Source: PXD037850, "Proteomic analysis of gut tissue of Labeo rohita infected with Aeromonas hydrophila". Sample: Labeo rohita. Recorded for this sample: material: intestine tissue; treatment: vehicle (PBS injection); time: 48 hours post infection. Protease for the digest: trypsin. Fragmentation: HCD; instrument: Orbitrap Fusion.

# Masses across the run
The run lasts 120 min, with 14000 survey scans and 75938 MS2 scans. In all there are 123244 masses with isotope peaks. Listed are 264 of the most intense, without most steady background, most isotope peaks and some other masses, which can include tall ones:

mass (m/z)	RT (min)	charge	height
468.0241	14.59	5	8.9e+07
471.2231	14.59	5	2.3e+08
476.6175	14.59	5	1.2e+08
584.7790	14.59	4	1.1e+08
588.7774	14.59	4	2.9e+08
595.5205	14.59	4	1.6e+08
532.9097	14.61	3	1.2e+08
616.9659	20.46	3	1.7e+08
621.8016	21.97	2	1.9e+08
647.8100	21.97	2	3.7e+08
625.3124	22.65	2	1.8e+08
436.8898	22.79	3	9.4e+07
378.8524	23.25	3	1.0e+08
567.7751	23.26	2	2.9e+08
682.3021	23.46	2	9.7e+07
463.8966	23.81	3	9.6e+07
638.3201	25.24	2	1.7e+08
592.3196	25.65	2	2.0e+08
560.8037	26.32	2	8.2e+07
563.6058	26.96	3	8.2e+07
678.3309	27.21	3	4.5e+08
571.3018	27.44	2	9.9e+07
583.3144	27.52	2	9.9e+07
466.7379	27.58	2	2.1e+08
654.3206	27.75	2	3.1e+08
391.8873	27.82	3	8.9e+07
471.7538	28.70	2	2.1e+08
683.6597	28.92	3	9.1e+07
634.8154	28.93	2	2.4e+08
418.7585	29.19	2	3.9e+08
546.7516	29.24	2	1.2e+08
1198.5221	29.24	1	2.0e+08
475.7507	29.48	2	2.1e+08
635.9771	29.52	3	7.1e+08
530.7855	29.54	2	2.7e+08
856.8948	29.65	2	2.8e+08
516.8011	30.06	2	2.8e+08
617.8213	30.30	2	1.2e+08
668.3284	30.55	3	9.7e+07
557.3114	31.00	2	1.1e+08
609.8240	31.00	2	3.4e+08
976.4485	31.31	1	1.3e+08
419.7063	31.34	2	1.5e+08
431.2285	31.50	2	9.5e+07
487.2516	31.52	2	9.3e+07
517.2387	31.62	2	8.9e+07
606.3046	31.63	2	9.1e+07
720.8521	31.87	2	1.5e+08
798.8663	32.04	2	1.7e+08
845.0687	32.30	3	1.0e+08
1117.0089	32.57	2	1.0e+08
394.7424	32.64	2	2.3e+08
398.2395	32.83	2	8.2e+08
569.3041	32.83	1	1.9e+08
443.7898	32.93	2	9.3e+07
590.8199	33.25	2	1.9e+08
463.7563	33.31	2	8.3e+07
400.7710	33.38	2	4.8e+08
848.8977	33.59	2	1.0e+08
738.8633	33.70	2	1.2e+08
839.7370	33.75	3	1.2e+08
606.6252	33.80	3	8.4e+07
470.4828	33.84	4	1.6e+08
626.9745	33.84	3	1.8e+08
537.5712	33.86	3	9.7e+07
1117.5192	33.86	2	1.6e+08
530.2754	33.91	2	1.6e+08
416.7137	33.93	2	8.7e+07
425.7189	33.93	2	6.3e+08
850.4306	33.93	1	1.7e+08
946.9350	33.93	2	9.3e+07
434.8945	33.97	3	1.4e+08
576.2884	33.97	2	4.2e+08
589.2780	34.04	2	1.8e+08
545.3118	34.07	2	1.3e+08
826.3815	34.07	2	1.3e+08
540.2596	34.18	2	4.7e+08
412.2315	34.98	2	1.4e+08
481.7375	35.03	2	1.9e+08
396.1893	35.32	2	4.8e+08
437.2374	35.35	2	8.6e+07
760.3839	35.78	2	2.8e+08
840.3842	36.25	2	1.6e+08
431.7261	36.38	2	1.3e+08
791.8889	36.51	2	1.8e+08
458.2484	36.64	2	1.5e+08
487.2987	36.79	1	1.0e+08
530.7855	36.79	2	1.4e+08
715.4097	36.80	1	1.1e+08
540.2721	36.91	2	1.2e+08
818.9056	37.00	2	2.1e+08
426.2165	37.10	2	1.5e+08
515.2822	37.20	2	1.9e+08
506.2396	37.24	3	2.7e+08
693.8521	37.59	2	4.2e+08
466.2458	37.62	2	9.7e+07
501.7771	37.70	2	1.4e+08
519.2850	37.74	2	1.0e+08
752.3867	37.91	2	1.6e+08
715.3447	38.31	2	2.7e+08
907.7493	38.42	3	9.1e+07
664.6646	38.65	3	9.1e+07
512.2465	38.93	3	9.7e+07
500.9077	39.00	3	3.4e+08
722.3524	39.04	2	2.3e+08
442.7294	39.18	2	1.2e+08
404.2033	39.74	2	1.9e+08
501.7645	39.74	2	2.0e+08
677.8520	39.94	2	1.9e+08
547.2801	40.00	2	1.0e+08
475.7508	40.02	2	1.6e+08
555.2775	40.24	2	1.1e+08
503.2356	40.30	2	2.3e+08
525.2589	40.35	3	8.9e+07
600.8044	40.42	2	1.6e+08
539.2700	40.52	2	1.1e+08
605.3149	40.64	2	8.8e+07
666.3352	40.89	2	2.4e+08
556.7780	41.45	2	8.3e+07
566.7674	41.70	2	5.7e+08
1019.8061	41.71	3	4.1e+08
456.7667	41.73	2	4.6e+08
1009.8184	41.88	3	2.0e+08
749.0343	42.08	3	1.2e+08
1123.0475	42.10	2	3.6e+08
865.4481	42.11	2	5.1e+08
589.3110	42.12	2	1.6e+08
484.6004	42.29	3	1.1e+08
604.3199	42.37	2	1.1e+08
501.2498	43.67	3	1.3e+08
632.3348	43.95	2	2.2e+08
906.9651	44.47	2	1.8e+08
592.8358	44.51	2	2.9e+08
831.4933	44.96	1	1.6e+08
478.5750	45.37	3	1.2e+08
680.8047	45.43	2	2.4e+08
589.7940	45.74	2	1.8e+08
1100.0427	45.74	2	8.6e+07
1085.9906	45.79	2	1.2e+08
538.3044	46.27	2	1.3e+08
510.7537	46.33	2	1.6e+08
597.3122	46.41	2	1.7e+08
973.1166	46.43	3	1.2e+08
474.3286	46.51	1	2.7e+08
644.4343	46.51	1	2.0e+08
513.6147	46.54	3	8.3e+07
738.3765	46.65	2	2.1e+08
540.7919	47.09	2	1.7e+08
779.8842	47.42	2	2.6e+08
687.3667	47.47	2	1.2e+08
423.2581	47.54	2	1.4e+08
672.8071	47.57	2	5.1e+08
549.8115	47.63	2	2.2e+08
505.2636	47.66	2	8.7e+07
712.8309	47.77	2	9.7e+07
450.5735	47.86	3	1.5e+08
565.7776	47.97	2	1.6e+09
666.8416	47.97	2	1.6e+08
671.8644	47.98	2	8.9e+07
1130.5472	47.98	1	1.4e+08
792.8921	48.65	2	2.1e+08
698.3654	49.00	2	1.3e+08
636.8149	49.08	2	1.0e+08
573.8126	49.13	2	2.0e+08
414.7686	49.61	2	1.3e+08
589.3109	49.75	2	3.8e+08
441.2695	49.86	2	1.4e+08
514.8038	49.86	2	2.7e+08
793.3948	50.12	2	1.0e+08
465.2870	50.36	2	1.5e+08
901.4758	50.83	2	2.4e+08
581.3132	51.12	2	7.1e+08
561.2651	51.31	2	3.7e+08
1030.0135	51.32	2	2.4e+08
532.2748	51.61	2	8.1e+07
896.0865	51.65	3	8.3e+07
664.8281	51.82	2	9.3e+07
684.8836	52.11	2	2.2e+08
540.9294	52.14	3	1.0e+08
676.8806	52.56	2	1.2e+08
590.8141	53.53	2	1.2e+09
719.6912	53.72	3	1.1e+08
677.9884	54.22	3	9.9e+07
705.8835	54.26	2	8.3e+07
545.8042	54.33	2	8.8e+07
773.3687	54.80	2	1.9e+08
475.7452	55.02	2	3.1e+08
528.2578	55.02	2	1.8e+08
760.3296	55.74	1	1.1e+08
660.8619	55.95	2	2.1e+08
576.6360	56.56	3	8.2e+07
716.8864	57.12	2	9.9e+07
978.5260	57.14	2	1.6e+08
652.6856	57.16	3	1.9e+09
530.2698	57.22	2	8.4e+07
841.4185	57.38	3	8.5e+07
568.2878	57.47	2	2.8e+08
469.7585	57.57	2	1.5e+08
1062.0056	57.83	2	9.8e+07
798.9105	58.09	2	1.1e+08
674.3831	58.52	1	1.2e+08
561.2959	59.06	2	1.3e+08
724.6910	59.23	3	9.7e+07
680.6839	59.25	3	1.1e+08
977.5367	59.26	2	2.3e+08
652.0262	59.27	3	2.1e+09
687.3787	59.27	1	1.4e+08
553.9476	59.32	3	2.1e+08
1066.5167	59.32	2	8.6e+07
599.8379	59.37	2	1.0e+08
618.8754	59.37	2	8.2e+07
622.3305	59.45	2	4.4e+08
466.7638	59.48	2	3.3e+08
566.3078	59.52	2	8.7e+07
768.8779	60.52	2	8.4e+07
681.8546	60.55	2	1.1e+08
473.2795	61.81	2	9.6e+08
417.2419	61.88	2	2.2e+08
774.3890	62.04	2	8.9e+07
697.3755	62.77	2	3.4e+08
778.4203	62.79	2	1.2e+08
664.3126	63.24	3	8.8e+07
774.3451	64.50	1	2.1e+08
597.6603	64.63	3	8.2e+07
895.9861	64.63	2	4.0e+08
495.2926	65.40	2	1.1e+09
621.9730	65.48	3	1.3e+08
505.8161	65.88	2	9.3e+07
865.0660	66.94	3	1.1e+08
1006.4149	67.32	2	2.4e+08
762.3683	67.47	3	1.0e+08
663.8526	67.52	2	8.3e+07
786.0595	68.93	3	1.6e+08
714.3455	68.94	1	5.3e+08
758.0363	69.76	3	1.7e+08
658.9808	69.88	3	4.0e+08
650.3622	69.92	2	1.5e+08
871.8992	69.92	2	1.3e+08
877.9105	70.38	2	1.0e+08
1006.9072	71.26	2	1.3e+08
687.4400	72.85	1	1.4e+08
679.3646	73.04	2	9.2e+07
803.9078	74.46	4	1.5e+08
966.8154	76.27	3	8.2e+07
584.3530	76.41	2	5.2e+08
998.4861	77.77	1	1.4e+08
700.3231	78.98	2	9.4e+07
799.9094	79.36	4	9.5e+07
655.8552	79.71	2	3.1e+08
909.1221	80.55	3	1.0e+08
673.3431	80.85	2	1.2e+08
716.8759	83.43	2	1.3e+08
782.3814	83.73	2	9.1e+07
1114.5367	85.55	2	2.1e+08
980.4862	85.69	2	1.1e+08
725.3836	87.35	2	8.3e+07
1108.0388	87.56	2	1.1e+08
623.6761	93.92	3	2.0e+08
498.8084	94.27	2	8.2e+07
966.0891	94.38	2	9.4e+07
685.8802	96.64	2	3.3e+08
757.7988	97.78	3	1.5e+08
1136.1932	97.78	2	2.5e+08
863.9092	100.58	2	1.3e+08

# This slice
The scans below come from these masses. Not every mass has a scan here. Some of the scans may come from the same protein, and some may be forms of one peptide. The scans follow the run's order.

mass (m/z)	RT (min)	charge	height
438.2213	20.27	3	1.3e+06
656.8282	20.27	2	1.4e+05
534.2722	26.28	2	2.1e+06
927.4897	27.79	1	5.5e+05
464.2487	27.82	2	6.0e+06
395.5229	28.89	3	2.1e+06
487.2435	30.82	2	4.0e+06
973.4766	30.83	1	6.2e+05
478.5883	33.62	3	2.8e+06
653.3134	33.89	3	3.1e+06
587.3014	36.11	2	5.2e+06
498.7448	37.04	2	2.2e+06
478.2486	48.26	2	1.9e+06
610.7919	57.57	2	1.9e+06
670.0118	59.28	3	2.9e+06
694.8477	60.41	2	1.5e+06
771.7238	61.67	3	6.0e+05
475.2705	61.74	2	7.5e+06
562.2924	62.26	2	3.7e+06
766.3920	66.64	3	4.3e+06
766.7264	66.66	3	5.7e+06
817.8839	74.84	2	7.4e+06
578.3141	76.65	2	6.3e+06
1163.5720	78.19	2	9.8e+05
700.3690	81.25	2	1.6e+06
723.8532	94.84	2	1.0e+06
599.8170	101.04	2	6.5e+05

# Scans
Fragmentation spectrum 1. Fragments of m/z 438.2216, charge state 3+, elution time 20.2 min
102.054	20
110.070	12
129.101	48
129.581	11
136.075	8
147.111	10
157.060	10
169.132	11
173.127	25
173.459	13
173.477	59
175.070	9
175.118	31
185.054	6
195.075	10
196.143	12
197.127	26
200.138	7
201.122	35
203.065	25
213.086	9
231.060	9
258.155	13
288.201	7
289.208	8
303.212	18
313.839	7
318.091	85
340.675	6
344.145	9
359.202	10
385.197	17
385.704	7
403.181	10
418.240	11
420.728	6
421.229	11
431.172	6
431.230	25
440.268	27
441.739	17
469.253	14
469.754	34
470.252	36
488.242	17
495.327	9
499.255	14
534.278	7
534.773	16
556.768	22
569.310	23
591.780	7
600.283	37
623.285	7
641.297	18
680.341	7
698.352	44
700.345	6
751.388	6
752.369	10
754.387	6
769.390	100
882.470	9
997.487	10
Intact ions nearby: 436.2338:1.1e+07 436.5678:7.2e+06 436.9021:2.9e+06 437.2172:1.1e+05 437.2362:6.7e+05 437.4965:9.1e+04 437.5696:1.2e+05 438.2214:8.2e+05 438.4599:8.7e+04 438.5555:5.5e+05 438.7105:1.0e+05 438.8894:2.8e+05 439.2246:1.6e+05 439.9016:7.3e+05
Peak identities:
102.054 → imm(E)
110.070 → imm(H)
129.101 → y1-H2O
147.111 → y1
173.127 → a2
201.122 → b2
303.212 → y2
318.091 → SDD internal
340.675 → y5-H2O 2+
385.197 → y6 2+
403.181 → a4
431.172 → b4
440.268 → y3
441.739 → y7 2+
499.255 → y8 2+
556.768 → y9 2+
569.310 → y4
600.283 → y10 2+
680.341 → y5-H2O
698.352 → y5
751.388 → y6-H2O
752.369 → y6-NH3
769.390 → y6
882.470 → y7
997.487 → y8
Call: LSDDIAEEHRK
ID confidence: high
Protein: NAD(P)H dehydrogenase [quinone] 1 (H4Q32_001052, A0ABQ8MHA7)

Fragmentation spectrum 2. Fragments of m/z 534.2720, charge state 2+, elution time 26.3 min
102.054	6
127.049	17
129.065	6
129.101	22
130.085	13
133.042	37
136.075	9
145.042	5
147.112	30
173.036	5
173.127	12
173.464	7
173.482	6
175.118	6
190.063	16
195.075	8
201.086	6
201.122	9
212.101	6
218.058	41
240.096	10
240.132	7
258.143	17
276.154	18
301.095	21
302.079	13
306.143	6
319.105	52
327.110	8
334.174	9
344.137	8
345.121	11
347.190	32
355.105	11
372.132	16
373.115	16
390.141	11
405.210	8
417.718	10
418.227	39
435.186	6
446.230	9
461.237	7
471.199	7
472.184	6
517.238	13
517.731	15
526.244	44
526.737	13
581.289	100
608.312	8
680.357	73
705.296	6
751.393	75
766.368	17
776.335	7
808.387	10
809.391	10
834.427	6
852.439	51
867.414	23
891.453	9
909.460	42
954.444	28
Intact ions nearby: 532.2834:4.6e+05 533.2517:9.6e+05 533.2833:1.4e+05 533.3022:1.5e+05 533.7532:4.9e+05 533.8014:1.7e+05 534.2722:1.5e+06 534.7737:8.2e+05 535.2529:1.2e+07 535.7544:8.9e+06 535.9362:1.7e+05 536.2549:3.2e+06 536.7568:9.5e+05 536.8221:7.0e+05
Peak identities:
102.054 → imm(E)
129.101 → y1-H2O
130.085 → y1-NH3
136.075 → imm(Y)
147.112 → y1
173.127 → a2
201.122 → b2
306.143 → YAA internal
435.186 → EYAA internal
581.289 → y5
766.368 → y7
867.414 → y8
954.444 → y9
Call: LSTGQEYAAK
ID confidence: low
Close rivals: ISTGQEYAAK - low
Protein: a variant or close relative of 2-oxoglutarate dehydrogenase complex component E1 (ROHU_021534, A0A498MZL4)
Probably mixed in: C(+57.02)GTAVYAAEK, 2+, precursor 535.25. Ions: b2 218.058, y2 276.154, b3 319.105, y3 347.190, b4 390.141, y4 418.227, y6 680.357, y7 751.393, y8 852.439, y9 909.460

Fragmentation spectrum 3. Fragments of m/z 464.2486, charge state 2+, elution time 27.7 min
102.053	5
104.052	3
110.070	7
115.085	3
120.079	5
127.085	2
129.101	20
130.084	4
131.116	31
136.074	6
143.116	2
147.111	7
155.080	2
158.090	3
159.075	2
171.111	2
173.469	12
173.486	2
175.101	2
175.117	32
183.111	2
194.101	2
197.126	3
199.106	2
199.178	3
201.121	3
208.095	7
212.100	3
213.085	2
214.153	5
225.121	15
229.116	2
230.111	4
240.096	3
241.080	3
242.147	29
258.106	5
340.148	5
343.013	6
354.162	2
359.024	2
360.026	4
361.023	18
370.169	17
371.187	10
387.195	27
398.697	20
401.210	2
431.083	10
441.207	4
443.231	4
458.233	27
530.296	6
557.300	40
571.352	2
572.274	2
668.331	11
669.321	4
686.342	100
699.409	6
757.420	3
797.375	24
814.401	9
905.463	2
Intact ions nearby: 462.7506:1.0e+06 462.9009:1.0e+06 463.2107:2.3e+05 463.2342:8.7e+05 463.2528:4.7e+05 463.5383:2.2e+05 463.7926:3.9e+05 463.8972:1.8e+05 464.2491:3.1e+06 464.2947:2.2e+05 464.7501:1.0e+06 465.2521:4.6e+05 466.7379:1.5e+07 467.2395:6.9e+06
Peak identities:
102.053 → imm(E)
143.116 → VA-CO internal
158.090 → y1-NH3
171.111 → VA internal
175.117 → y1
201.121 → EV-CO internal
213.085 → PD internal
214.153 → a2
225.121 → b2-NH3
229.116 → EV internal
230.111 → QE-CO internal
240.096 → QE-H2O internal
242.147 → b2
258.106 → QE internal
354.162 → b3-NH3
370.169 → y3-NH3
371.187 → b3
387.195 → y3
398.697 → y7-H2O 2+
441.207 → y4-NH3
458.233 → y4
557.300 → y5
668.331 → y6-H2O
669.321 → y6-NH3
686.342 → y6
797.375 → y7-NH3
814.401 → y7
Call: LQEVAPDR
ID confidence: high
Protein: Translationally-controlled tumor protein homolog (tpt1, Q98SJ7)

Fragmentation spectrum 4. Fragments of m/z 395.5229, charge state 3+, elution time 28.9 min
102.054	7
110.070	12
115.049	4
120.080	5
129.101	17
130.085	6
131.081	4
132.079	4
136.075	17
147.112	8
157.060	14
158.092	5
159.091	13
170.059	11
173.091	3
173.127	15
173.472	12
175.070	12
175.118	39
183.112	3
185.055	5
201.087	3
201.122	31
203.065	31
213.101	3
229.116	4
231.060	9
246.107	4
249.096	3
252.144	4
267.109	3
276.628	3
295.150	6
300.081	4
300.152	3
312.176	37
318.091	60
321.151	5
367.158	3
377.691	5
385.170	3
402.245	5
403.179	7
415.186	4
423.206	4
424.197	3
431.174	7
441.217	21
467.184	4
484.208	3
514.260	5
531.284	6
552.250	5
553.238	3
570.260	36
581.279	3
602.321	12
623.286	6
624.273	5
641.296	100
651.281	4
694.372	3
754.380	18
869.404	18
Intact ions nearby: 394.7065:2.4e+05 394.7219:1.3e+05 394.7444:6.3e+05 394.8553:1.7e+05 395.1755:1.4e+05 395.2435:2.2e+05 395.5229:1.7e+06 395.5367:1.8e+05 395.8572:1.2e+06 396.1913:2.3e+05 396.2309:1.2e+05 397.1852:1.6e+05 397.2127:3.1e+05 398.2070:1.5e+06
Compared with scan 1, this peptide measures about 128.10 Da lighter. Recurring here: that scan's b2 and b4. Shifted by that mass: scan 1's y2 to 175.118 (y1 here), y3 to 312.176 (y2 here), y4 to 441.217 (y3 here), y5 to 570.260 (y4 here), y6 to 641.296 (y5 here).
Peak identities:
102.054 → imm(E)
110.070 → imm(H)
158.092 → y1-NH3
173.091 → AE-CO internal
173.127 → a2
175.070 → SD-CO internal
175.118 → y1
183.112 → b2-H2O
185.055 → SD-H2O internal
201.087 → AE internal
201.122 → b2
203.065 → SD internal
229.116 → DI internal
231.060 → DD internal
249.096 → EH-H2O internal
267.109 → EH internal
276.628 → y4-H2O 2+
295.150 → y2-NH3
300.081 → SDD-H2O internal
300.152 → DIA internal
312.176 → y2
318.091 → SDD internal
321.151 → y5 2+
377.691 → y6 2+
403.179 → a4
423.206 → y3-H2O
431.174 → b4
441.217 → y3
467.184 → AEEH internal
484.208 → y8-NH3 2+
552.250 → y4-H2O
553.238 → y4-NH3
570.260 → y4
623.286 → y5-H2O
624.273 → y5-NH3
641.296 → y5
754.380 → y6
869.404 → y7
Call: LSDDIAEEHR
ID confidence: high
Protein: NAD(P)H dehydrogenase [quinone] 1 (H4Q32_001052, A0ABQ8MHA7)

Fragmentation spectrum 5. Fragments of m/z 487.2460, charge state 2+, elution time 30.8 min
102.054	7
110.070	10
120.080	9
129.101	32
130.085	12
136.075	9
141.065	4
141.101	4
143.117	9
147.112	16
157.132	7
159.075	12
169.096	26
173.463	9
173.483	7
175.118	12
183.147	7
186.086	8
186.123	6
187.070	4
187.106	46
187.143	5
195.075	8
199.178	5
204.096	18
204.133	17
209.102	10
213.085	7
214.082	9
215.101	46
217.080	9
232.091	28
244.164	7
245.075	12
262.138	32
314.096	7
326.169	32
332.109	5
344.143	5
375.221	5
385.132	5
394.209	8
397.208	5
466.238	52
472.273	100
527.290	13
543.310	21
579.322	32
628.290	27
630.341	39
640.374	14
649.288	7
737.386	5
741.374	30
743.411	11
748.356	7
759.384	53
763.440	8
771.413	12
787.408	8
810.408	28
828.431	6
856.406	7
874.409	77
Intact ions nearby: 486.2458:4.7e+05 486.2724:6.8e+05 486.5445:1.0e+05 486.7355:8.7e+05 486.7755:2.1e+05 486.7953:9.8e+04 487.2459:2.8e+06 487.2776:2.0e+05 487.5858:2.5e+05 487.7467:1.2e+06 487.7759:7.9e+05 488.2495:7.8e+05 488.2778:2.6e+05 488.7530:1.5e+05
Peak identities:
102.054 → imm(E)
129.101 → y1-H2O
130.085 → y1-NH3
141.065 → SA-H2O internal
141.101 → AP-CO internal
147.112 → y1
159.075 → SA internal
169.096 → AP internal
187.106 → a2
215.101 → b2
217.080 → ES internal
245.075 → DE internal
262.138 → y2
314.096 → DES-H2O internal
326.169 → PLD internal
332.109 → DES internal
344.143 → b3
375.221 → y3
397.208 → APLD internal
472.273 → y4
543.310 → y5
630.341 → y6
741.374 → y7-H2O
759.384 → y7
856.406 → y8-H2O
874.409 → y8
Call: VDESAPLDK
ID confidence: high
Protein: S-(hydroxymethyl)glutathione dehydrogenase (ROHU_005551, A0A498MXR4)

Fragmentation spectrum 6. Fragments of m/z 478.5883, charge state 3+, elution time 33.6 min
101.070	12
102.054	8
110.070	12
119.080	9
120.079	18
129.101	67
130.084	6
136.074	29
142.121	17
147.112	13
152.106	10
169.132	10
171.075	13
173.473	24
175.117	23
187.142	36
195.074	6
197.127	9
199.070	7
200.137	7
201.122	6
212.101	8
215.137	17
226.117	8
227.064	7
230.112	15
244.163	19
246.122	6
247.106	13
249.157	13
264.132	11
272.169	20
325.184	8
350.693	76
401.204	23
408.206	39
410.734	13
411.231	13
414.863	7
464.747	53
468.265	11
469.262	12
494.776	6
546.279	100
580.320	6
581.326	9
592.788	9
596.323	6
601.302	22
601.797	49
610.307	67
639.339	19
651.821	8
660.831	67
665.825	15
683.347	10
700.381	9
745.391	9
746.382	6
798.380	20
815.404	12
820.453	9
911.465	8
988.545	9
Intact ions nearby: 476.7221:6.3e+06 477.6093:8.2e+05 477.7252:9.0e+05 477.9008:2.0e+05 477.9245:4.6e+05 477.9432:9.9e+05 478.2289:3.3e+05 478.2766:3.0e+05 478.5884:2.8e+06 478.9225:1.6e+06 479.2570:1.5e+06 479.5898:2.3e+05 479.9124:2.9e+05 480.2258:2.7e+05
Peak identities:
101.070 → imm(Q)
136.074 → imm(Y)
175.117 → y1
187.142 → a2
197.127 → b2-H2O
212.101 → TQ-H2O internal
215.137 → b2
230.112 → TQ internal
272.169 → y2
325.184 → b3-H2O
350.693 → y6 2+
408.206 → y7 2+
464.747 → y8 2+
468.265 → y4-NH3
546.279 → y9 2+
596.323 → y5-NH3
601.302 → y10-H2O 2+
601.797 → y10-NH3 2+
610.307 → y10 2+
651.821 → y11-H2O 2+
660.831 → y11 2+
683.347 → y6-NH3
700.381 → y6
798.380 → y7-NH3
815.404 → y7
911.465 → y8-NH3
Call: LTQYIDSQGRPR
ID confidence: high
Protein: a variant or close relative of 2-oxoglutarate dehydrogenase complex component E1 (ROHU_021534, A0A498MZL4)

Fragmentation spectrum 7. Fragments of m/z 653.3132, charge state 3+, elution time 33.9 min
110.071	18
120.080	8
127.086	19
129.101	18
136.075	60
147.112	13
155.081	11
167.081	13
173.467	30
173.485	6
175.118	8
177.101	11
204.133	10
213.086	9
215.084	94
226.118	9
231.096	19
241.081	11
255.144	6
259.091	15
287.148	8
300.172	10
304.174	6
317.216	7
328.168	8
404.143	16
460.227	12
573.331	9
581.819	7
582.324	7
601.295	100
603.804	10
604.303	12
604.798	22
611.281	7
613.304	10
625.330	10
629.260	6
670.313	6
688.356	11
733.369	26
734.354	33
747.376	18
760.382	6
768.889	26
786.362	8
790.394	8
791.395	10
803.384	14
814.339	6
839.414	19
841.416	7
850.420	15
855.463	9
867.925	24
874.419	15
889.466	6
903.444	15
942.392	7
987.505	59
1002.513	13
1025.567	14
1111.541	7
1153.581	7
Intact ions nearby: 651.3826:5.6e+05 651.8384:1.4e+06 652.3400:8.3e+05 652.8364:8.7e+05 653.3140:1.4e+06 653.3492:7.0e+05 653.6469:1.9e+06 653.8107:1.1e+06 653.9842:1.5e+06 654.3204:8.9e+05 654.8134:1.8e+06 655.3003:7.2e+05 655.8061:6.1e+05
Peak identities:
110.071 → imm(H)
129.101 → y1-H2O
136.075 → imm(Y)
147.112 → y1
204.133 → y2
231.096 → a2
241.081 → b2-H2O
259.091 → b2
317.216 → y3
404.143 → b3-H2O
581.819 → y11 2+
582.324 → y11 2+ iso1
625.330 → y12 2+
733.369 → y14 2+
768.889 → y15 2+
841.416 → y16-H2O 2+
850.420 → y16 2+
855.463 → y8
1025.567 → y10
Call: EEYASESHGITTAQHLGK
ID confidence: high
Protein: NAD(P)H dehydrogenase [quinone] 1 (H4Q32_001052, A0ABQ8MHA7)

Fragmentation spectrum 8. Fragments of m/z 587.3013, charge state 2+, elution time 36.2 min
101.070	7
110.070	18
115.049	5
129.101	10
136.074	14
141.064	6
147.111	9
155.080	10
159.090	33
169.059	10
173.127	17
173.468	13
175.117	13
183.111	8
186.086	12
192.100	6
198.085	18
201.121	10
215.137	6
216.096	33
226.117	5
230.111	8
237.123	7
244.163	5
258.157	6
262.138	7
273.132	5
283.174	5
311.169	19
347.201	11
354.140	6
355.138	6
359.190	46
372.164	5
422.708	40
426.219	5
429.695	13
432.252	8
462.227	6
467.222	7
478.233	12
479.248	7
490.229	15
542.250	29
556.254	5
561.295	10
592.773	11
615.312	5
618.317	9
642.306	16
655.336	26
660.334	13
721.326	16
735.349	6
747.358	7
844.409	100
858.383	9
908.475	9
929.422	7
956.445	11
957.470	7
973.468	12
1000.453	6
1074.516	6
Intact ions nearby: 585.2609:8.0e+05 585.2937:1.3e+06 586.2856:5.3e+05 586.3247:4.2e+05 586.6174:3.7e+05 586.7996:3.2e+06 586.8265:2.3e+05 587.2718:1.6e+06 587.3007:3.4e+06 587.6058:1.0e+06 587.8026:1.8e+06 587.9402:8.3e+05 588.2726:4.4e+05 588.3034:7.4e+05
Peak identities:
101.070 → imm(Q)
129.101 → y1-H2O
147.111 → y1
173.127 → a2
183.111 → b2-H2O
201.121 → b2
262.138 → y2
311.169 → b3-H2O
359.190 → y3
478.233 → y9-H2O 2+
490.229 → y4
660.334 → y6
956.445 → y9-NH3
973.468 → y9
1074.516 → y10
Call: VTQGQGLMPDK
ID confidence: high
Protein: S-(hydroxymethyl)glutathione dehydrogenase (ROHU_005551, A0A498MXR4)

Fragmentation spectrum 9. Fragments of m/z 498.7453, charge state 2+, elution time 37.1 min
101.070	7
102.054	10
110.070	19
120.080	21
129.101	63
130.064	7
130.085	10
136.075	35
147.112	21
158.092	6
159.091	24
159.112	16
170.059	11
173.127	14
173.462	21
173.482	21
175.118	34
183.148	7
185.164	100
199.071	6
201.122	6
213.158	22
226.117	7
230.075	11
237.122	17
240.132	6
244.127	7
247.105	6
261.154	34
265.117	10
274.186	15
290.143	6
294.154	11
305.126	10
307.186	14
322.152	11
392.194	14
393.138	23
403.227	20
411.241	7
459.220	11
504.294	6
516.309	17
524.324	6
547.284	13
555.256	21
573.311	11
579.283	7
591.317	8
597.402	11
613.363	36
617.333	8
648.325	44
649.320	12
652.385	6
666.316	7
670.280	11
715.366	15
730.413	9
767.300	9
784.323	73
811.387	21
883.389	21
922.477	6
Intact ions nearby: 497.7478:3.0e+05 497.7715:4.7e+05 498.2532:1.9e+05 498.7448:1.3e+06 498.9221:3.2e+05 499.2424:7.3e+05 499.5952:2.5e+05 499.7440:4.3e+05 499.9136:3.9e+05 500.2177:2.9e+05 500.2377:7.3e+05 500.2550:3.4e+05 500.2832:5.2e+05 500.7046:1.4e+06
Peak identities:
129.101 → y1-H2O
130.085 → y1-NH3
136.075 → imm(Y)
147.112 → y1
185.164 → a2
213.158 → b2
244.127 → y2-NH3
261.154 → y2
392.194 → y3
393.138 → NDY internal
555.256 → y4
670.280 → y5
767.300 → y6-NH3
784.323 → y6
883.389 → y7
Call: LVNDYMNK
ID confidence: high
Protein: S-(hydroxymethyl)glutathione dehydrogenase (ROHU_005551, A0A498MXR4)

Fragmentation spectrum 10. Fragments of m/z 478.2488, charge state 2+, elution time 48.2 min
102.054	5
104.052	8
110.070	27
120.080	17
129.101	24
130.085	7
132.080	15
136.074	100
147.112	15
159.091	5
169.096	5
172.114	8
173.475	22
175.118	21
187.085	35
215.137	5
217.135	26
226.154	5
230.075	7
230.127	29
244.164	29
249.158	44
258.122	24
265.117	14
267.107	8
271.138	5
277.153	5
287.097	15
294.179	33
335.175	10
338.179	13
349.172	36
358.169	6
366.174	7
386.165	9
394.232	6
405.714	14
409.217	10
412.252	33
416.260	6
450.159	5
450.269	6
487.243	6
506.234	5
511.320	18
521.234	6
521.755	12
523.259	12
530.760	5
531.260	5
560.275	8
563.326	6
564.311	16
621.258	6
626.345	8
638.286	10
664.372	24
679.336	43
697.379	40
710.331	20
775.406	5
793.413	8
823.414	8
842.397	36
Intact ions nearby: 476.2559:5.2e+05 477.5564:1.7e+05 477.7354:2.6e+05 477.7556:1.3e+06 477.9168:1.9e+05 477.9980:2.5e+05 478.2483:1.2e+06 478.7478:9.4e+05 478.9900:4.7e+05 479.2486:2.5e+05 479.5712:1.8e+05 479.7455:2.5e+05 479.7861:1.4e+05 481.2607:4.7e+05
Peak identities:
120.080 → imm(F)
129.101 → y1-H2O
130.085 → y1-NH3
136.074 → imm(Y)
147.112 → y1
249.158 → a2
271.138 → NGV internal
277.153 → b2
287.097 → DNG internal
294.179 → y2
386.165 → DNGV internal
450.159 → YDNG internal
450.269 → y4
564.311 → y5
679.336 → y6
842.397 → y7
Call: LYDNGVFK
ID confidence: high
Protein: NAD(P)H dehydrogenase [quinone] 1 (H4Q32_001052, A0ABQ8MHA7)
Probably mixed in: HEVPPHIYSITDNAYR, 4+, precursor 478.74. Ions: y1 175.118, b2 267.107, y2 338.179, b3 366.174, y3 409.217, y4 523.259, b5 560.275, y5 638.286

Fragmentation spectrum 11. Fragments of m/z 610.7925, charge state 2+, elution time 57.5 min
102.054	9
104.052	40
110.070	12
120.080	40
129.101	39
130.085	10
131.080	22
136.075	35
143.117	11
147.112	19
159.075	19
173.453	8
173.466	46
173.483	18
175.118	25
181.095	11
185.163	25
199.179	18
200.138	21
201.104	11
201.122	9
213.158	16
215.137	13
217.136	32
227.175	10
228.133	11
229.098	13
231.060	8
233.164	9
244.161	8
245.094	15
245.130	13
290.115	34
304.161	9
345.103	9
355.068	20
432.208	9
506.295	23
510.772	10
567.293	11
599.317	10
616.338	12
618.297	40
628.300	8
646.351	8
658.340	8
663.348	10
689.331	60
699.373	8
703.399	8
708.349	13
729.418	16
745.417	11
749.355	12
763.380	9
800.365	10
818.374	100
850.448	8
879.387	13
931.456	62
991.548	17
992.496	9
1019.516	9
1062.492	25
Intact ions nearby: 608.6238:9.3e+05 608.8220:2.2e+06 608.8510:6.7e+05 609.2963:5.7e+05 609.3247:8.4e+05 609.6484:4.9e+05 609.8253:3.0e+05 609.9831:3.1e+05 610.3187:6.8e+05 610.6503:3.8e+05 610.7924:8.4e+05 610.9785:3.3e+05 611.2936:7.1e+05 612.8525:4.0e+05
Peak identities:
102.054 → imm(E)
104.052 → imm(M)
131.080 → a2
159.075 → b2
175.118 → y1
290.115 → b3
304.161 → y2
618.297 → y4
689.331 → y5
800.365 → y6-H2O
818.374 → y6
931.456 → y7
1062.492 → y8
Call: SAMLEAWQER
ID confidence: high
Protein: NAD(P)H dehydrogenase [quinone] 1 (H4Q32_001052, A0ABQ8MHA7)

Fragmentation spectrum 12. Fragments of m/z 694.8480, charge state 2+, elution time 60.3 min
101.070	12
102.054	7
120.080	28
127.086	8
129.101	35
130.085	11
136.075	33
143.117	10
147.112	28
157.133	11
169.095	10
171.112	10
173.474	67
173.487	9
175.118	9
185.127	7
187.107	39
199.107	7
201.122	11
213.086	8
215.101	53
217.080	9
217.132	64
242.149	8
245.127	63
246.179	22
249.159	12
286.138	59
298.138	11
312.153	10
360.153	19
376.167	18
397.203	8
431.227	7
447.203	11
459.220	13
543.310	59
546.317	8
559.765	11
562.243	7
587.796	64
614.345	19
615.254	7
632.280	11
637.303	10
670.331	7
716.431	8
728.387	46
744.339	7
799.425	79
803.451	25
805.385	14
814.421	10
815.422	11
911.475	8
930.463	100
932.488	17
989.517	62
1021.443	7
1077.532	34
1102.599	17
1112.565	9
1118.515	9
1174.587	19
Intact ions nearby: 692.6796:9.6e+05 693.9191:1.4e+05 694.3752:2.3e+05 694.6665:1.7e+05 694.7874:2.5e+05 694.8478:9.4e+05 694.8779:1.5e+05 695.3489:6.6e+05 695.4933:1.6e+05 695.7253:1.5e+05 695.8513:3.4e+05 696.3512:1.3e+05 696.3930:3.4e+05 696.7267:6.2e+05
Peak identities:
102.054 → imm(E)
120.080 → imm(F)
129.101 → y1-H2O
130.085 → y1-NH3
147.112 → y1
169.095 → AP internal
187.107 → a2
213.086 → DP internal
215.101 → b2
217.132 → PF-CO internal
245.127 → PF internal
246.179 → y2
298.138 → PAE internal
312.153 → b3
360.153 → DPF internal
376.167 → PFM internal
397.203 → PAEV internal
431.227 → a4
447.203 → PFMA internal
459.220 → b4
543.310 → y5
587.796 → y11 2+
614.345 → y6
632.280 → PFMANA internal
728.387 → y7
799.425 → y8
930.463 → y9
1077.532 → y10
1174.587 → y11
Call: VDPFMANAPAEVK
ID confidence: high
Protein: Translationally-controlled tumor protein homolog (tpt1, Q98SJ7)

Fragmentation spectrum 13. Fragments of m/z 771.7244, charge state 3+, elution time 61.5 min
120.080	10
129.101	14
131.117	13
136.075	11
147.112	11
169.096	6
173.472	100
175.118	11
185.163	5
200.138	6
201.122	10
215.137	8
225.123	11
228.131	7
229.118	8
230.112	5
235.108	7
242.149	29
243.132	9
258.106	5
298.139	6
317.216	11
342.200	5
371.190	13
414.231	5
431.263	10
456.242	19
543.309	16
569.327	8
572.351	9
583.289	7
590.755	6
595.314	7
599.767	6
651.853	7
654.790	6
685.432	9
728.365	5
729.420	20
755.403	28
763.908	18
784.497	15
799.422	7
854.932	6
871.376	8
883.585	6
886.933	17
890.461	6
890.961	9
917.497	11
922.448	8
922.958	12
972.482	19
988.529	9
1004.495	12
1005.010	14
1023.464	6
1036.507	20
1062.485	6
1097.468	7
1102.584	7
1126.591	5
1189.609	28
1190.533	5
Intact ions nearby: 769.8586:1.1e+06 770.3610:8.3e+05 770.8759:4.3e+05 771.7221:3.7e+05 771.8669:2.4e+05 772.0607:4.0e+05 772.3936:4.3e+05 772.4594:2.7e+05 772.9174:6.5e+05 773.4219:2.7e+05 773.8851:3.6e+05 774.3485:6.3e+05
Compared with scan 12, this peptide measures about 924.47 Da heavier. Shared peaks include that scan's y1, y5 and y8.
Peak identities:
120.080 → imm(F)
129.101 → y1-H2O
147.112 → y1
225.123 → b2-NH3
242.149 → b2
371.190 → b3
543.309 → y5
799.422 → y8
854.932 → y16-CH4SO 2+
886.933 → y16 2+
922.448 → y17 2+
922.958 → y17 2+ iso1
1036.507 → y19 2+
Call: LQEVAPDRVDPFM(+15.99)ANAPAEVK
ID confidence: fairly high
Protein: Translationally-controlled tumor protein homolog (tpt1, Q98SJ7)

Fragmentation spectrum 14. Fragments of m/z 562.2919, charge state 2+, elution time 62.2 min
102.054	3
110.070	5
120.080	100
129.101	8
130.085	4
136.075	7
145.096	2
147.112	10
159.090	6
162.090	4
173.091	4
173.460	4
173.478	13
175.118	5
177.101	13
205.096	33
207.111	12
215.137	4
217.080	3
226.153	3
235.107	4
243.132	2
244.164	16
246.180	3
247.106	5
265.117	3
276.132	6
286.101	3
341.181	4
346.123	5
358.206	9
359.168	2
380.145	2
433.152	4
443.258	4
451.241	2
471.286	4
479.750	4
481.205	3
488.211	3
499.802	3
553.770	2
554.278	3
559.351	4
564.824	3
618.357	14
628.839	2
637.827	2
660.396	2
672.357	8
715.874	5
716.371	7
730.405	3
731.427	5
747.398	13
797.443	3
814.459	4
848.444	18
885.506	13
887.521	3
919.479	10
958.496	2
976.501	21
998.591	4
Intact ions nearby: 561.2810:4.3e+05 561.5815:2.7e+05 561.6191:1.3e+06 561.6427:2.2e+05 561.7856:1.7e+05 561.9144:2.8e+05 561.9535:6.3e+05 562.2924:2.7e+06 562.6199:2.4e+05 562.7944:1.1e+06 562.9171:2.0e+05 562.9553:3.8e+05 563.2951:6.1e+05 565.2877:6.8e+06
Peak identities:
102.054 → imm(E)
120.080 → imm(F)
129.101 → y1-H2O
130.085 → y1-NH3
145.096 → AT-CO internal
147.112 → y1
173.091 → AT internal
177.101 → a2
205.096 → b2
226.153 → y2-H2O
244.164 → y2
276.132 → b3
341.181 → y3-NH3
358.206 → y3
359.168 → b4-H2O
451.241 → y8-H2O 2+
471.286 → y4
479.750 → y9-H2O 2+
488.211 → b5-H2O
553.770 → parent-NH3 2+
618.357 → y5
747.398 → y6
848.444 → y7
919.479 → y8
958.496 → y9-H2O
976.501 → y9
Call: FGATEFLNPK
ID confidence: high
Protein: S-(hydroxymethyl)glutathione dehydrogenase (ROHU_005551, A0A498MXR4)

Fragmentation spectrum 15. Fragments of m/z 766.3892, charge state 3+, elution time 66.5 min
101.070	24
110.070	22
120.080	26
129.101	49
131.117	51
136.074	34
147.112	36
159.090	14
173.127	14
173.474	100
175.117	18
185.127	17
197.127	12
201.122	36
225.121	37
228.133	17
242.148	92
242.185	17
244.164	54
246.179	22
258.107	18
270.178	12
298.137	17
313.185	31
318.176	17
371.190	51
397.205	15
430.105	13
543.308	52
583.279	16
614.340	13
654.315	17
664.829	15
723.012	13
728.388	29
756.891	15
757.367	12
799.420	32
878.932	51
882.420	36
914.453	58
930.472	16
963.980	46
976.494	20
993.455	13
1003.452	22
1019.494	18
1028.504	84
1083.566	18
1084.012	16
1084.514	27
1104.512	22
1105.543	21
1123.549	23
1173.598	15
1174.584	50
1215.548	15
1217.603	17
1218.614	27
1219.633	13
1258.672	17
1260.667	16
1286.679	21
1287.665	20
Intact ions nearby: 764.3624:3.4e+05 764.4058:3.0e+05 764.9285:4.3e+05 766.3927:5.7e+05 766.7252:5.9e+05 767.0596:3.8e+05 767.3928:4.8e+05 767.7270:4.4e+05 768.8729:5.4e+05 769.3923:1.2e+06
Against scan 13, the neutral mass is about 16.01 Da lighter. The peaks in common include that scan's b2, b3, y1, y5 and y8. Moved by the same mass, divided by the ion's charge: scan 13's y16 2+ to 878.932, y17 2+ to 914.453, y19 2+ to 1028.504.
Peak identities:
101.070 → imm(Q)
120.080 → imm(F)
129.101 → y1-H2O
147.112 → y1
225.121 → b2-NH3
242.148 → b2
246.179 → y2
258.107 → QE internal
298.137 → PAE internal
371.190 → b3
397.205 → EVAP internal
543.308 → y5
583.279 → PDRVD internal
614.340 → y6
728.388 → y7
799.420 → y8
878.932 → y16 2+
914.453 → y17 2+
930.472 → y9
963.980 → y18 2+
1019.494 → y19-H2O 2+
1028.504 → y19 2+
1084.012 → y20-NH3 2+
1084.514 → y20-NH3 2+ iso1
1105.543 → b10-H2O
1123.549 → b10
1174.584 → y11
Call: LQEVAPDRVDPFMANAPAEVK
ID confidence: high
Protein: Translationally-controlled tumor protein homolog (tpt1, Q98SJ7)

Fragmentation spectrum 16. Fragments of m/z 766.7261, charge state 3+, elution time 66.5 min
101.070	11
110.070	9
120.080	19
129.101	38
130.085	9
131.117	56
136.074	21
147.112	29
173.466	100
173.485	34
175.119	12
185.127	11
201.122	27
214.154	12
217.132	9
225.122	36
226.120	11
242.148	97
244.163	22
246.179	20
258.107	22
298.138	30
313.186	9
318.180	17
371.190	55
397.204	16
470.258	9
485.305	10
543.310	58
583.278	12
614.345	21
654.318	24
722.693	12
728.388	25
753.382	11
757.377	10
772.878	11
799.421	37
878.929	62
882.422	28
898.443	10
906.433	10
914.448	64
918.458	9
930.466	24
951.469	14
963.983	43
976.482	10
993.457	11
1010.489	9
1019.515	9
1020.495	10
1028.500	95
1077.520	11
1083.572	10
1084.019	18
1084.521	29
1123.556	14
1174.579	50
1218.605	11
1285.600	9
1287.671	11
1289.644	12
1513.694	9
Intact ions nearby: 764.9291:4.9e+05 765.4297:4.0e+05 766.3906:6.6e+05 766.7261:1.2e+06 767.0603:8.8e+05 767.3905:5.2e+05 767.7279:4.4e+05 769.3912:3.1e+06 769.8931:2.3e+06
Peak identities:
101.070 → imm(Q)
120.080 → imm(F)
129.101 → y1-H2O
130.085 → y1-NH3
147.112 → y1
214.154 → a2
225.122 → b2-NH3
242.148 → b2
246.179 → y2
258.107 → QE internal
298.138 → PAE internal
371.190 → b3
397.204 → EVAP internal
470.258 → b4
543.310 → y5
583.278 → PDRVD internal
614.345 → y6
728.388 → y7
753.382 → b7
799.421 → y8
878.929 → y16 2+
914.448 → y17 2+
930.466 → y9
963.983 → y18 2+
1028.500 → y19 2+
1077.520 → y10
1084.019 → y20-NH3 2+
1084.521 → y20-NH3 2+ iso1
1123.556 → b10
1174.579 → y11
Call: LQEVAPDRVDPFMANAPAEVK isolated at M+1
ID confidence: high
Protein: Translationally-controlled tumor protein homolog (tpt1, Q98SJ7)

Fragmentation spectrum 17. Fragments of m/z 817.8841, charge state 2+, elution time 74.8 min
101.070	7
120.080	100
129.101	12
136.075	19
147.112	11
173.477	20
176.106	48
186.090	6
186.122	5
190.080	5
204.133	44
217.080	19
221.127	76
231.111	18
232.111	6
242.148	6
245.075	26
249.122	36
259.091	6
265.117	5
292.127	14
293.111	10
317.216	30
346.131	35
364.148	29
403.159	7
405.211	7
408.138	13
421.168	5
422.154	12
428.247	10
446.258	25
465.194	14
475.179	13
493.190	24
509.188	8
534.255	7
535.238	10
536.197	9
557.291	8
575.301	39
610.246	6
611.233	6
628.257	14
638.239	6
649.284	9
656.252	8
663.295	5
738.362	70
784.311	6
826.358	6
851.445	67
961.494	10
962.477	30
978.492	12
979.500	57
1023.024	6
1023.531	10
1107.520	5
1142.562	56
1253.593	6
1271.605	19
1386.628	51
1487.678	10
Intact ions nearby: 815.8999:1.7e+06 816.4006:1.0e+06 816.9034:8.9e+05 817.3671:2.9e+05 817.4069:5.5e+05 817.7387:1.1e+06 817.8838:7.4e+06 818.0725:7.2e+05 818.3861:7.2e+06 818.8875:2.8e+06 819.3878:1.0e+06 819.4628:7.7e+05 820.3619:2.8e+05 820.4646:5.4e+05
Peak identities:
101.070 → imm(Q)
120.080 → imm(F)
129.101 → y1-H2O
136.075 → imm(Y)
147.112 → y1
186.122 → y2-H2O
204.133 → y2
217.080 → TD internal
221.127 → a2
231.111 → b2-H2O
242.148 → QL internal
245.075 → DE internal
249.122 → b2
259.091 → EE internal
265.117 → EY-CO internal
292.127 → YQ internal
293.111 → EY internal
317.216 → y3
364.148 → b3
403.159 → EYQ-H2O internal
405.211 → YQL internal
408.138 → DEY internal
421.168 → EYQ internal
422.154 → YEE internal
428.247 → y4-H2O
446.258 → y4
465.194 → a4
475.179 → b4-H2O
493.190 → b4
509.188 → TDEY internal
534.255 → EYQL internal
535.238 → LYEE internal
536.197 → DEYQ internal
557.291 → y5-H2O
575.301 → y5
628.257 → a5
638.239 → b5-H2O
656.252 → b5
738.362 → y6
784.311 → b6
851.445 → y7
961.494 → y8-H2O
962.477 → y8-NH3
979.500 → y8
1142.562 → y9
1253.593 → y10-H2O
1271.605 → y10
1386.628 → y11
1487.678 → y12
Call: FTDEYQLYEELGK
ID confidence: high
Protein: 2-oxoglutarate dehydrogenase complex component E1 (ROHU_021534, A0A498MZL4)

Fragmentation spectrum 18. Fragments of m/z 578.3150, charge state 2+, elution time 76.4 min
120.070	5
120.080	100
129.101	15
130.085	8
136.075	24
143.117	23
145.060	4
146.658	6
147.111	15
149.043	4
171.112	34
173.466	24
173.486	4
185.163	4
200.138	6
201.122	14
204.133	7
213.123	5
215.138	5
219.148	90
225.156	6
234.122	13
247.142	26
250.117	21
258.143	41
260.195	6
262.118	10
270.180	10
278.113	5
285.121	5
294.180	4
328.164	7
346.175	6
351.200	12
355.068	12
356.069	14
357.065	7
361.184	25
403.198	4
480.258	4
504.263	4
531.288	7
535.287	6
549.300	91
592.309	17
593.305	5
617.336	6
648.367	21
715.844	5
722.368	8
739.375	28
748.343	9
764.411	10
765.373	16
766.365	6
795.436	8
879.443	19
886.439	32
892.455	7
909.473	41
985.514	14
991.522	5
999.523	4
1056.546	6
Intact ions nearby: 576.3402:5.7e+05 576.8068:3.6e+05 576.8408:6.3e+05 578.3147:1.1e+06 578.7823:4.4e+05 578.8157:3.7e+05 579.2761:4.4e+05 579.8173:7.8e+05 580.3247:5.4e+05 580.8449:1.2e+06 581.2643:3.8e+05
Peak identities:
120.080 → imm(F)
129.101 → y1-H2O
130.085 → y1-NH3
147.111 → y1
204.133 → y2
219.148 → a2
234.122 → NF-CO internal
247.142 → b2
262.118 → NF internal
328.164 → PTF-H2O internal
346.175 → PTF internal
351.200 → y3
361.184 → b3
403.198 → PTFG internal
531.288 → y5-H2O
549.300 → y5
648.367 → y6
795.436 → y7
892.455 → y8-NH3
909.473 → y8
991.522 → y9-NH3
Call: FVNFVPTFGK
ID confidence: high
Protein: Ubiquitin-like protein FUBI (H4Q32_022315, A0ABQ8MC39)

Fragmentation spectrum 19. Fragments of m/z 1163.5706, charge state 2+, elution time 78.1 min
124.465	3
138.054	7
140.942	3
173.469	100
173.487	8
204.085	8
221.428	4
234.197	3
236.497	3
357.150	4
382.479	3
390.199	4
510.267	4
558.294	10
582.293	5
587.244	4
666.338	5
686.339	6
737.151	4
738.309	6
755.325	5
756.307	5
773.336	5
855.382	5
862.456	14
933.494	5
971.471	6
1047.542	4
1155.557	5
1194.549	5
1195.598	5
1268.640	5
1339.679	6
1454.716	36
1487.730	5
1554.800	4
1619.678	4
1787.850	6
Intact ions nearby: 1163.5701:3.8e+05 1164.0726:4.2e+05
Peak identities:
357.150 → NNQ internal
390.199 → y3
666.338 → y5
755.325 → b7-H2O
756.307 → b7-NH3
773.336 → b7
855.382 → b8-NH3
862.456 → y7
933.494 → y8
1047.542 → y9
1454.716 → y12
Call: SVTENNQVPYFNAPVYLENK
ID confidence: fairly high
Protein: S-(hydroxymethyl)glutathione dehydrogenase (ROHU_005551, A0A498MXR4)
Probably mixed in: ALNTGAALQFALANHFQPAAGSR, 2+, precursor 1163.61. Ions: y6 558.294, y11 1155.557, y12 1268.640, y13 1339.679

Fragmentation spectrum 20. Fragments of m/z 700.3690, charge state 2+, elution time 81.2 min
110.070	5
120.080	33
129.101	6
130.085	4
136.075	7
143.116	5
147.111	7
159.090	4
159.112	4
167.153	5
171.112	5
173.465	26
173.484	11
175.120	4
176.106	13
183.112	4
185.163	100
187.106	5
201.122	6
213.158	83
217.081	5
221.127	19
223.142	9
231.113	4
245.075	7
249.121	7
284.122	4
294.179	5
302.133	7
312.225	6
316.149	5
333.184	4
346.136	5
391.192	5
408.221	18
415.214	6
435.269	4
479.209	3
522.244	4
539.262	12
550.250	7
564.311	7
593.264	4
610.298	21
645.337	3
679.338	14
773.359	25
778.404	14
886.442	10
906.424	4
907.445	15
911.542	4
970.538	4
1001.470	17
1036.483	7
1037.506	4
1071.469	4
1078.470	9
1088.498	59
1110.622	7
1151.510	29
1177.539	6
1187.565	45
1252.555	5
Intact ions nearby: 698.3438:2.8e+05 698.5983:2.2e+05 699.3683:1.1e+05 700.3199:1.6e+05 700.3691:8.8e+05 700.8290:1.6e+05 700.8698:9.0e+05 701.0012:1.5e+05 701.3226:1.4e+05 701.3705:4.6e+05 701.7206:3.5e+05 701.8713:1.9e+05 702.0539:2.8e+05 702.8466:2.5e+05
Peak identities:
120.080 → imm(F)
129.101 → y1-H2O
130.085 → y1-NH3
136.075 → imm(Y)
147.111 → y1
159.112 → VS-CO internal
185.163 → a2
187.106 → VS internal
213.158 → b2
284.122 → VSD-H2O internal
294.179 → y2
302.133 → VSD internal
312.225 → b3
316.149 → SDL internal
391.192 → y3-NH3
408.221 → y3
415.214 → LVSD internal
479.209 → SDLY internal
539.262 → y4
610.298 → y5
773.359 → y6
886.442 → y7
1001.470 → y8
1071.469 → y9-NH3
1088.498 → y9
1187.565 → y10
Call: VLVSDLYAMNFK
ID confidence: high
Protein: NAD(P)H dehydrogenase [quinone] 1 (H4Q32_001052, A0ABQ8MHA7)

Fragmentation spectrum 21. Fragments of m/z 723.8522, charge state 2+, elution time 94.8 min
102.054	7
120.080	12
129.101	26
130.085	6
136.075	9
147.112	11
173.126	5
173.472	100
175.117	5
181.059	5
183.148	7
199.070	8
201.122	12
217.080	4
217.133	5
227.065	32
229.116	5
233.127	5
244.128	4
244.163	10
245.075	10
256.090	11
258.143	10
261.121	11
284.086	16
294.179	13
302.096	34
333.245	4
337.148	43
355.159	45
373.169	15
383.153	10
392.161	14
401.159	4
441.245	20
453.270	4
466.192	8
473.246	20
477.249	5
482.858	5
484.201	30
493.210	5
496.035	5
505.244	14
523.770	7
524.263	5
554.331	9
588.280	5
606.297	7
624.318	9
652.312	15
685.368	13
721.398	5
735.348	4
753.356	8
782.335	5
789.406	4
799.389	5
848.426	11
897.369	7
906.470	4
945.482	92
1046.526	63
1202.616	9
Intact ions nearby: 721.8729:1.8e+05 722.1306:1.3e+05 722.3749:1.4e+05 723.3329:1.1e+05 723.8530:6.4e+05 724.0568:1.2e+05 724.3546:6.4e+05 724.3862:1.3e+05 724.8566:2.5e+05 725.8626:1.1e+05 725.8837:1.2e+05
Peak identities:
102.054 → a1
120.080 → imm(F)
129.101 → y1-H2O
130.085 → y1-NH3
136.075 → imm(Y)
147.112 → y1
173.126 → VT-CO internal
201.122 → VT internal
217.080 → a2
227.065 → b2-H2O
233.127 → PY-CO internal
245.075 → b2
258.143 → GVT internal
261.121 → PY internal
284.086 → b3-H2O
294.179 → y2
302.096 → b3
373.169 → a4
383.153 → b4-H2O
392.161 → PYM internal
401.159 → b4
441.245 → y3
473.246 → y7 2+
484.201 → b5-H2O
493.210 → TPYM internal
505.244 → PYML internal
523.770 → y8 2+
554.331 → y4
652.312 → PYMLF internal
685.368 → y5
848.426 → y6
945.482 → y7
1046.526 → y8
1202.616 → y10
Call: EDGVTPYMLFFK
ID confidence: high
Protein: Translationally-controlled tumor protein homolog (tpt1, Q98SJ7)

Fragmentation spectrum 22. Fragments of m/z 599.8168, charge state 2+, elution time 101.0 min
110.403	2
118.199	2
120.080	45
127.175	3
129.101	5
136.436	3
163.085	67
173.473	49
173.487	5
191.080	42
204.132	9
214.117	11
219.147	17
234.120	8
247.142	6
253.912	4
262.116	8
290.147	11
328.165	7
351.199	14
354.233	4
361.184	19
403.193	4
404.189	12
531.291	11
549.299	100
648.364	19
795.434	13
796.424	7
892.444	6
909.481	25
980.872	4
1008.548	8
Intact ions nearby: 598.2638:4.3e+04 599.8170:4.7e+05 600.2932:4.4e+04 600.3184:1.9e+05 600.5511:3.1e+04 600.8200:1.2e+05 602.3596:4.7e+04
Against scan 18, the neutral mass is about 43.00 Da heavier. Shared peaks include scan 18's y2, y3, y5, y6, y7 and y8. Shifted by that mass: that scan's b2 to 290.147, b3 to 404.189.
Peak identities:
120.080 → imm(F)
129.101 → y1-H2O
163.085 → a1
191.080 → b1
204.132 → y2
214.117 → VN internal
219.147 → FV-CO internal
234.120 → NF-CO internal
247.142 → FV internal
262.116 → NF internal
290.147 → b2
351.199 → y3
361.184 → VNF internal
403.193 → PTFG internal
404.189 → b3
531.291 → y5-H2O
549.299 → y5
648.364 → y6
795.434 → y7
892.444 → y8-NH3
909.481 → y8
1008.548 → y9
Call: (+43.01)-FVNFVPTFGK
ID confidence: fairly high
Protein: Ubiquitin-like protein FUBI (H4Q32_022315, A0ABQ8MC39)

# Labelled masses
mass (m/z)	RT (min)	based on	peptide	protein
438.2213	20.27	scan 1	LSDDIAEEHRK	NAD(P)H dehydrogenase [quinone] 1 (A0ABQ8MHA7)
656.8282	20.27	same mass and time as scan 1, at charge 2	LSDDIAEEHRK	NAD(P)H dehydrogenase [quinone] 1 (A0ABQ8MHA7)
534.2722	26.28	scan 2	LSTGQEYAAK (I or L uncertain)	a variant or close relative of 2-oxoglutarate dehydrogenase complex component E1 (A0A498MZL4)
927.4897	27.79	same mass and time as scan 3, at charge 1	LQEVAPDR	tpt1
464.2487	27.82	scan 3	LQEVAPDR	tpt1
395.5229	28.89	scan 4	LSDDIAEEHR	NAD(P)H dehydrogenase [quinone] 1 (A0ABQ8MHA7)
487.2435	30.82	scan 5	VDESAPLDK	S-(hydroxymethyl)glutathione dehydrogenase (A0A498MXR4)
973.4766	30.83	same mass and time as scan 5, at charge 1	VDESAPLDK	S-(hydroxymethyl)glutathione dehydrogenase (A0A498MXR4)
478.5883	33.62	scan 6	LTQYIDSQGRPR	a variant or close relative of 2-oxoglutarate dehydrogenase complex component E1 (A0A498MZL4)
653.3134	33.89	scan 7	EEYASESHGITTAQHLGK	NAD(P)H dehydrogenase [quinone] 1 (A0ABQ8MHA7)
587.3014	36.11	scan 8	VTQGQGLMPDK	S-(hydroxymethyl)glutathione dehydrogenase (A0A498MXR4)
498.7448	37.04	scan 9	LVNDYMNK	S-(hydroxymethyl)glutathione dehydrogenase (A0A498MXR4)
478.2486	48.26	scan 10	LYDNGVFK	NAD(P)H dehydrogenase [quinone] 1 (A0ABQ8MHA7)
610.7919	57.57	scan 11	SAMLEAWQER	NAD(P)H dehydrogenase [quinone] 1 (A0ABQ8MHA7)
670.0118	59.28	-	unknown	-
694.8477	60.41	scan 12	VDPFMANAPAEVK	tpt1
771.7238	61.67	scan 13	LQEVAPDRVDPFM(+15.99)ANAPAEVK	tpt1
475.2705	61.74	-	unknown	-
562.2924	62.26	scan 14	FGATEFLNPK	S-(hydroxymethyl)glutathione dehydrogenase (A0A498MXR4)
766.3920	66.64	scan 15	LQEVAPDRVDPFMANAPAEVK	tpt1
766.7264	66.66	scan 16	LQEVAPDRVDPFMANAPAEVK isolated at M+1	tpt1
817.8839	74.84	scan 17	FTDEYQLYEELGK	2-oxoglutarate dehydrogenase complex component E1 (A0A498MZL4)
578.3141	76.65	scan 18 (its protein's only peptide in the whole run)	FVNFVPTFGK	Ubiquitin-like protein FUBI (A0ABQ8MC39) (rests on one peptide)
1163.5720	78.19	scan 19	SVTENNQVPYFNAPVYLENK	S-(hydroxymethyl)glutathione dehydrogenase (A0A498MXR4)
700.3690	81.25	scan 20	VLVSDLYAMNFK	NAD(P)H dehydrogenase [quinone] 1 (A0ABQ8MHA7)
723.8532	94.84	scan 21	EDGVTPYMLFFK	tpt1
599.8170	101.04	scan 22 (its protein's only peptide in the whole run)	(+43.01)-FVNFVPTFGK	Ubiquitin-like protein FUBI (A0ABQ8MC39) (rests on one peptide)

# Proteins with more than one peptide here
- Scans 1, 4, 7, 10, 11 and 20: 6 peptides of NAD(P)H dehydrogenase [quinone] 1 (H4Q32_001052, A0ABQ8MHA7). These scans cover residues 69-80, 113-123, 164-171, 234-243 and 277-294 of its 305 residues.
- Scans 2, 6 and 17: 3 peptides of 2-oxoglutarate dehydrogenase complex component E1 (ROHU_021534, A0A498MZL4) or of its close relatives.
- Scans 3, 12, 13, 15, 16 and 21: 4 peptides of Translationally-controlled tumor protein homolog (tpt1, Q98SJ7). These scans cover residues 102-122 and 152-163 of its 171 residues.
- Scans 5, 8, 9, 14 and 19: 5 peptides of S-(hydroxymethyl)glutathione dehydrogenase (ROHU_005551, A0A498MXR4). These scans cover residues 81-100, 272-282, 316-324, 391-400 and 487-494 of its 530 residues.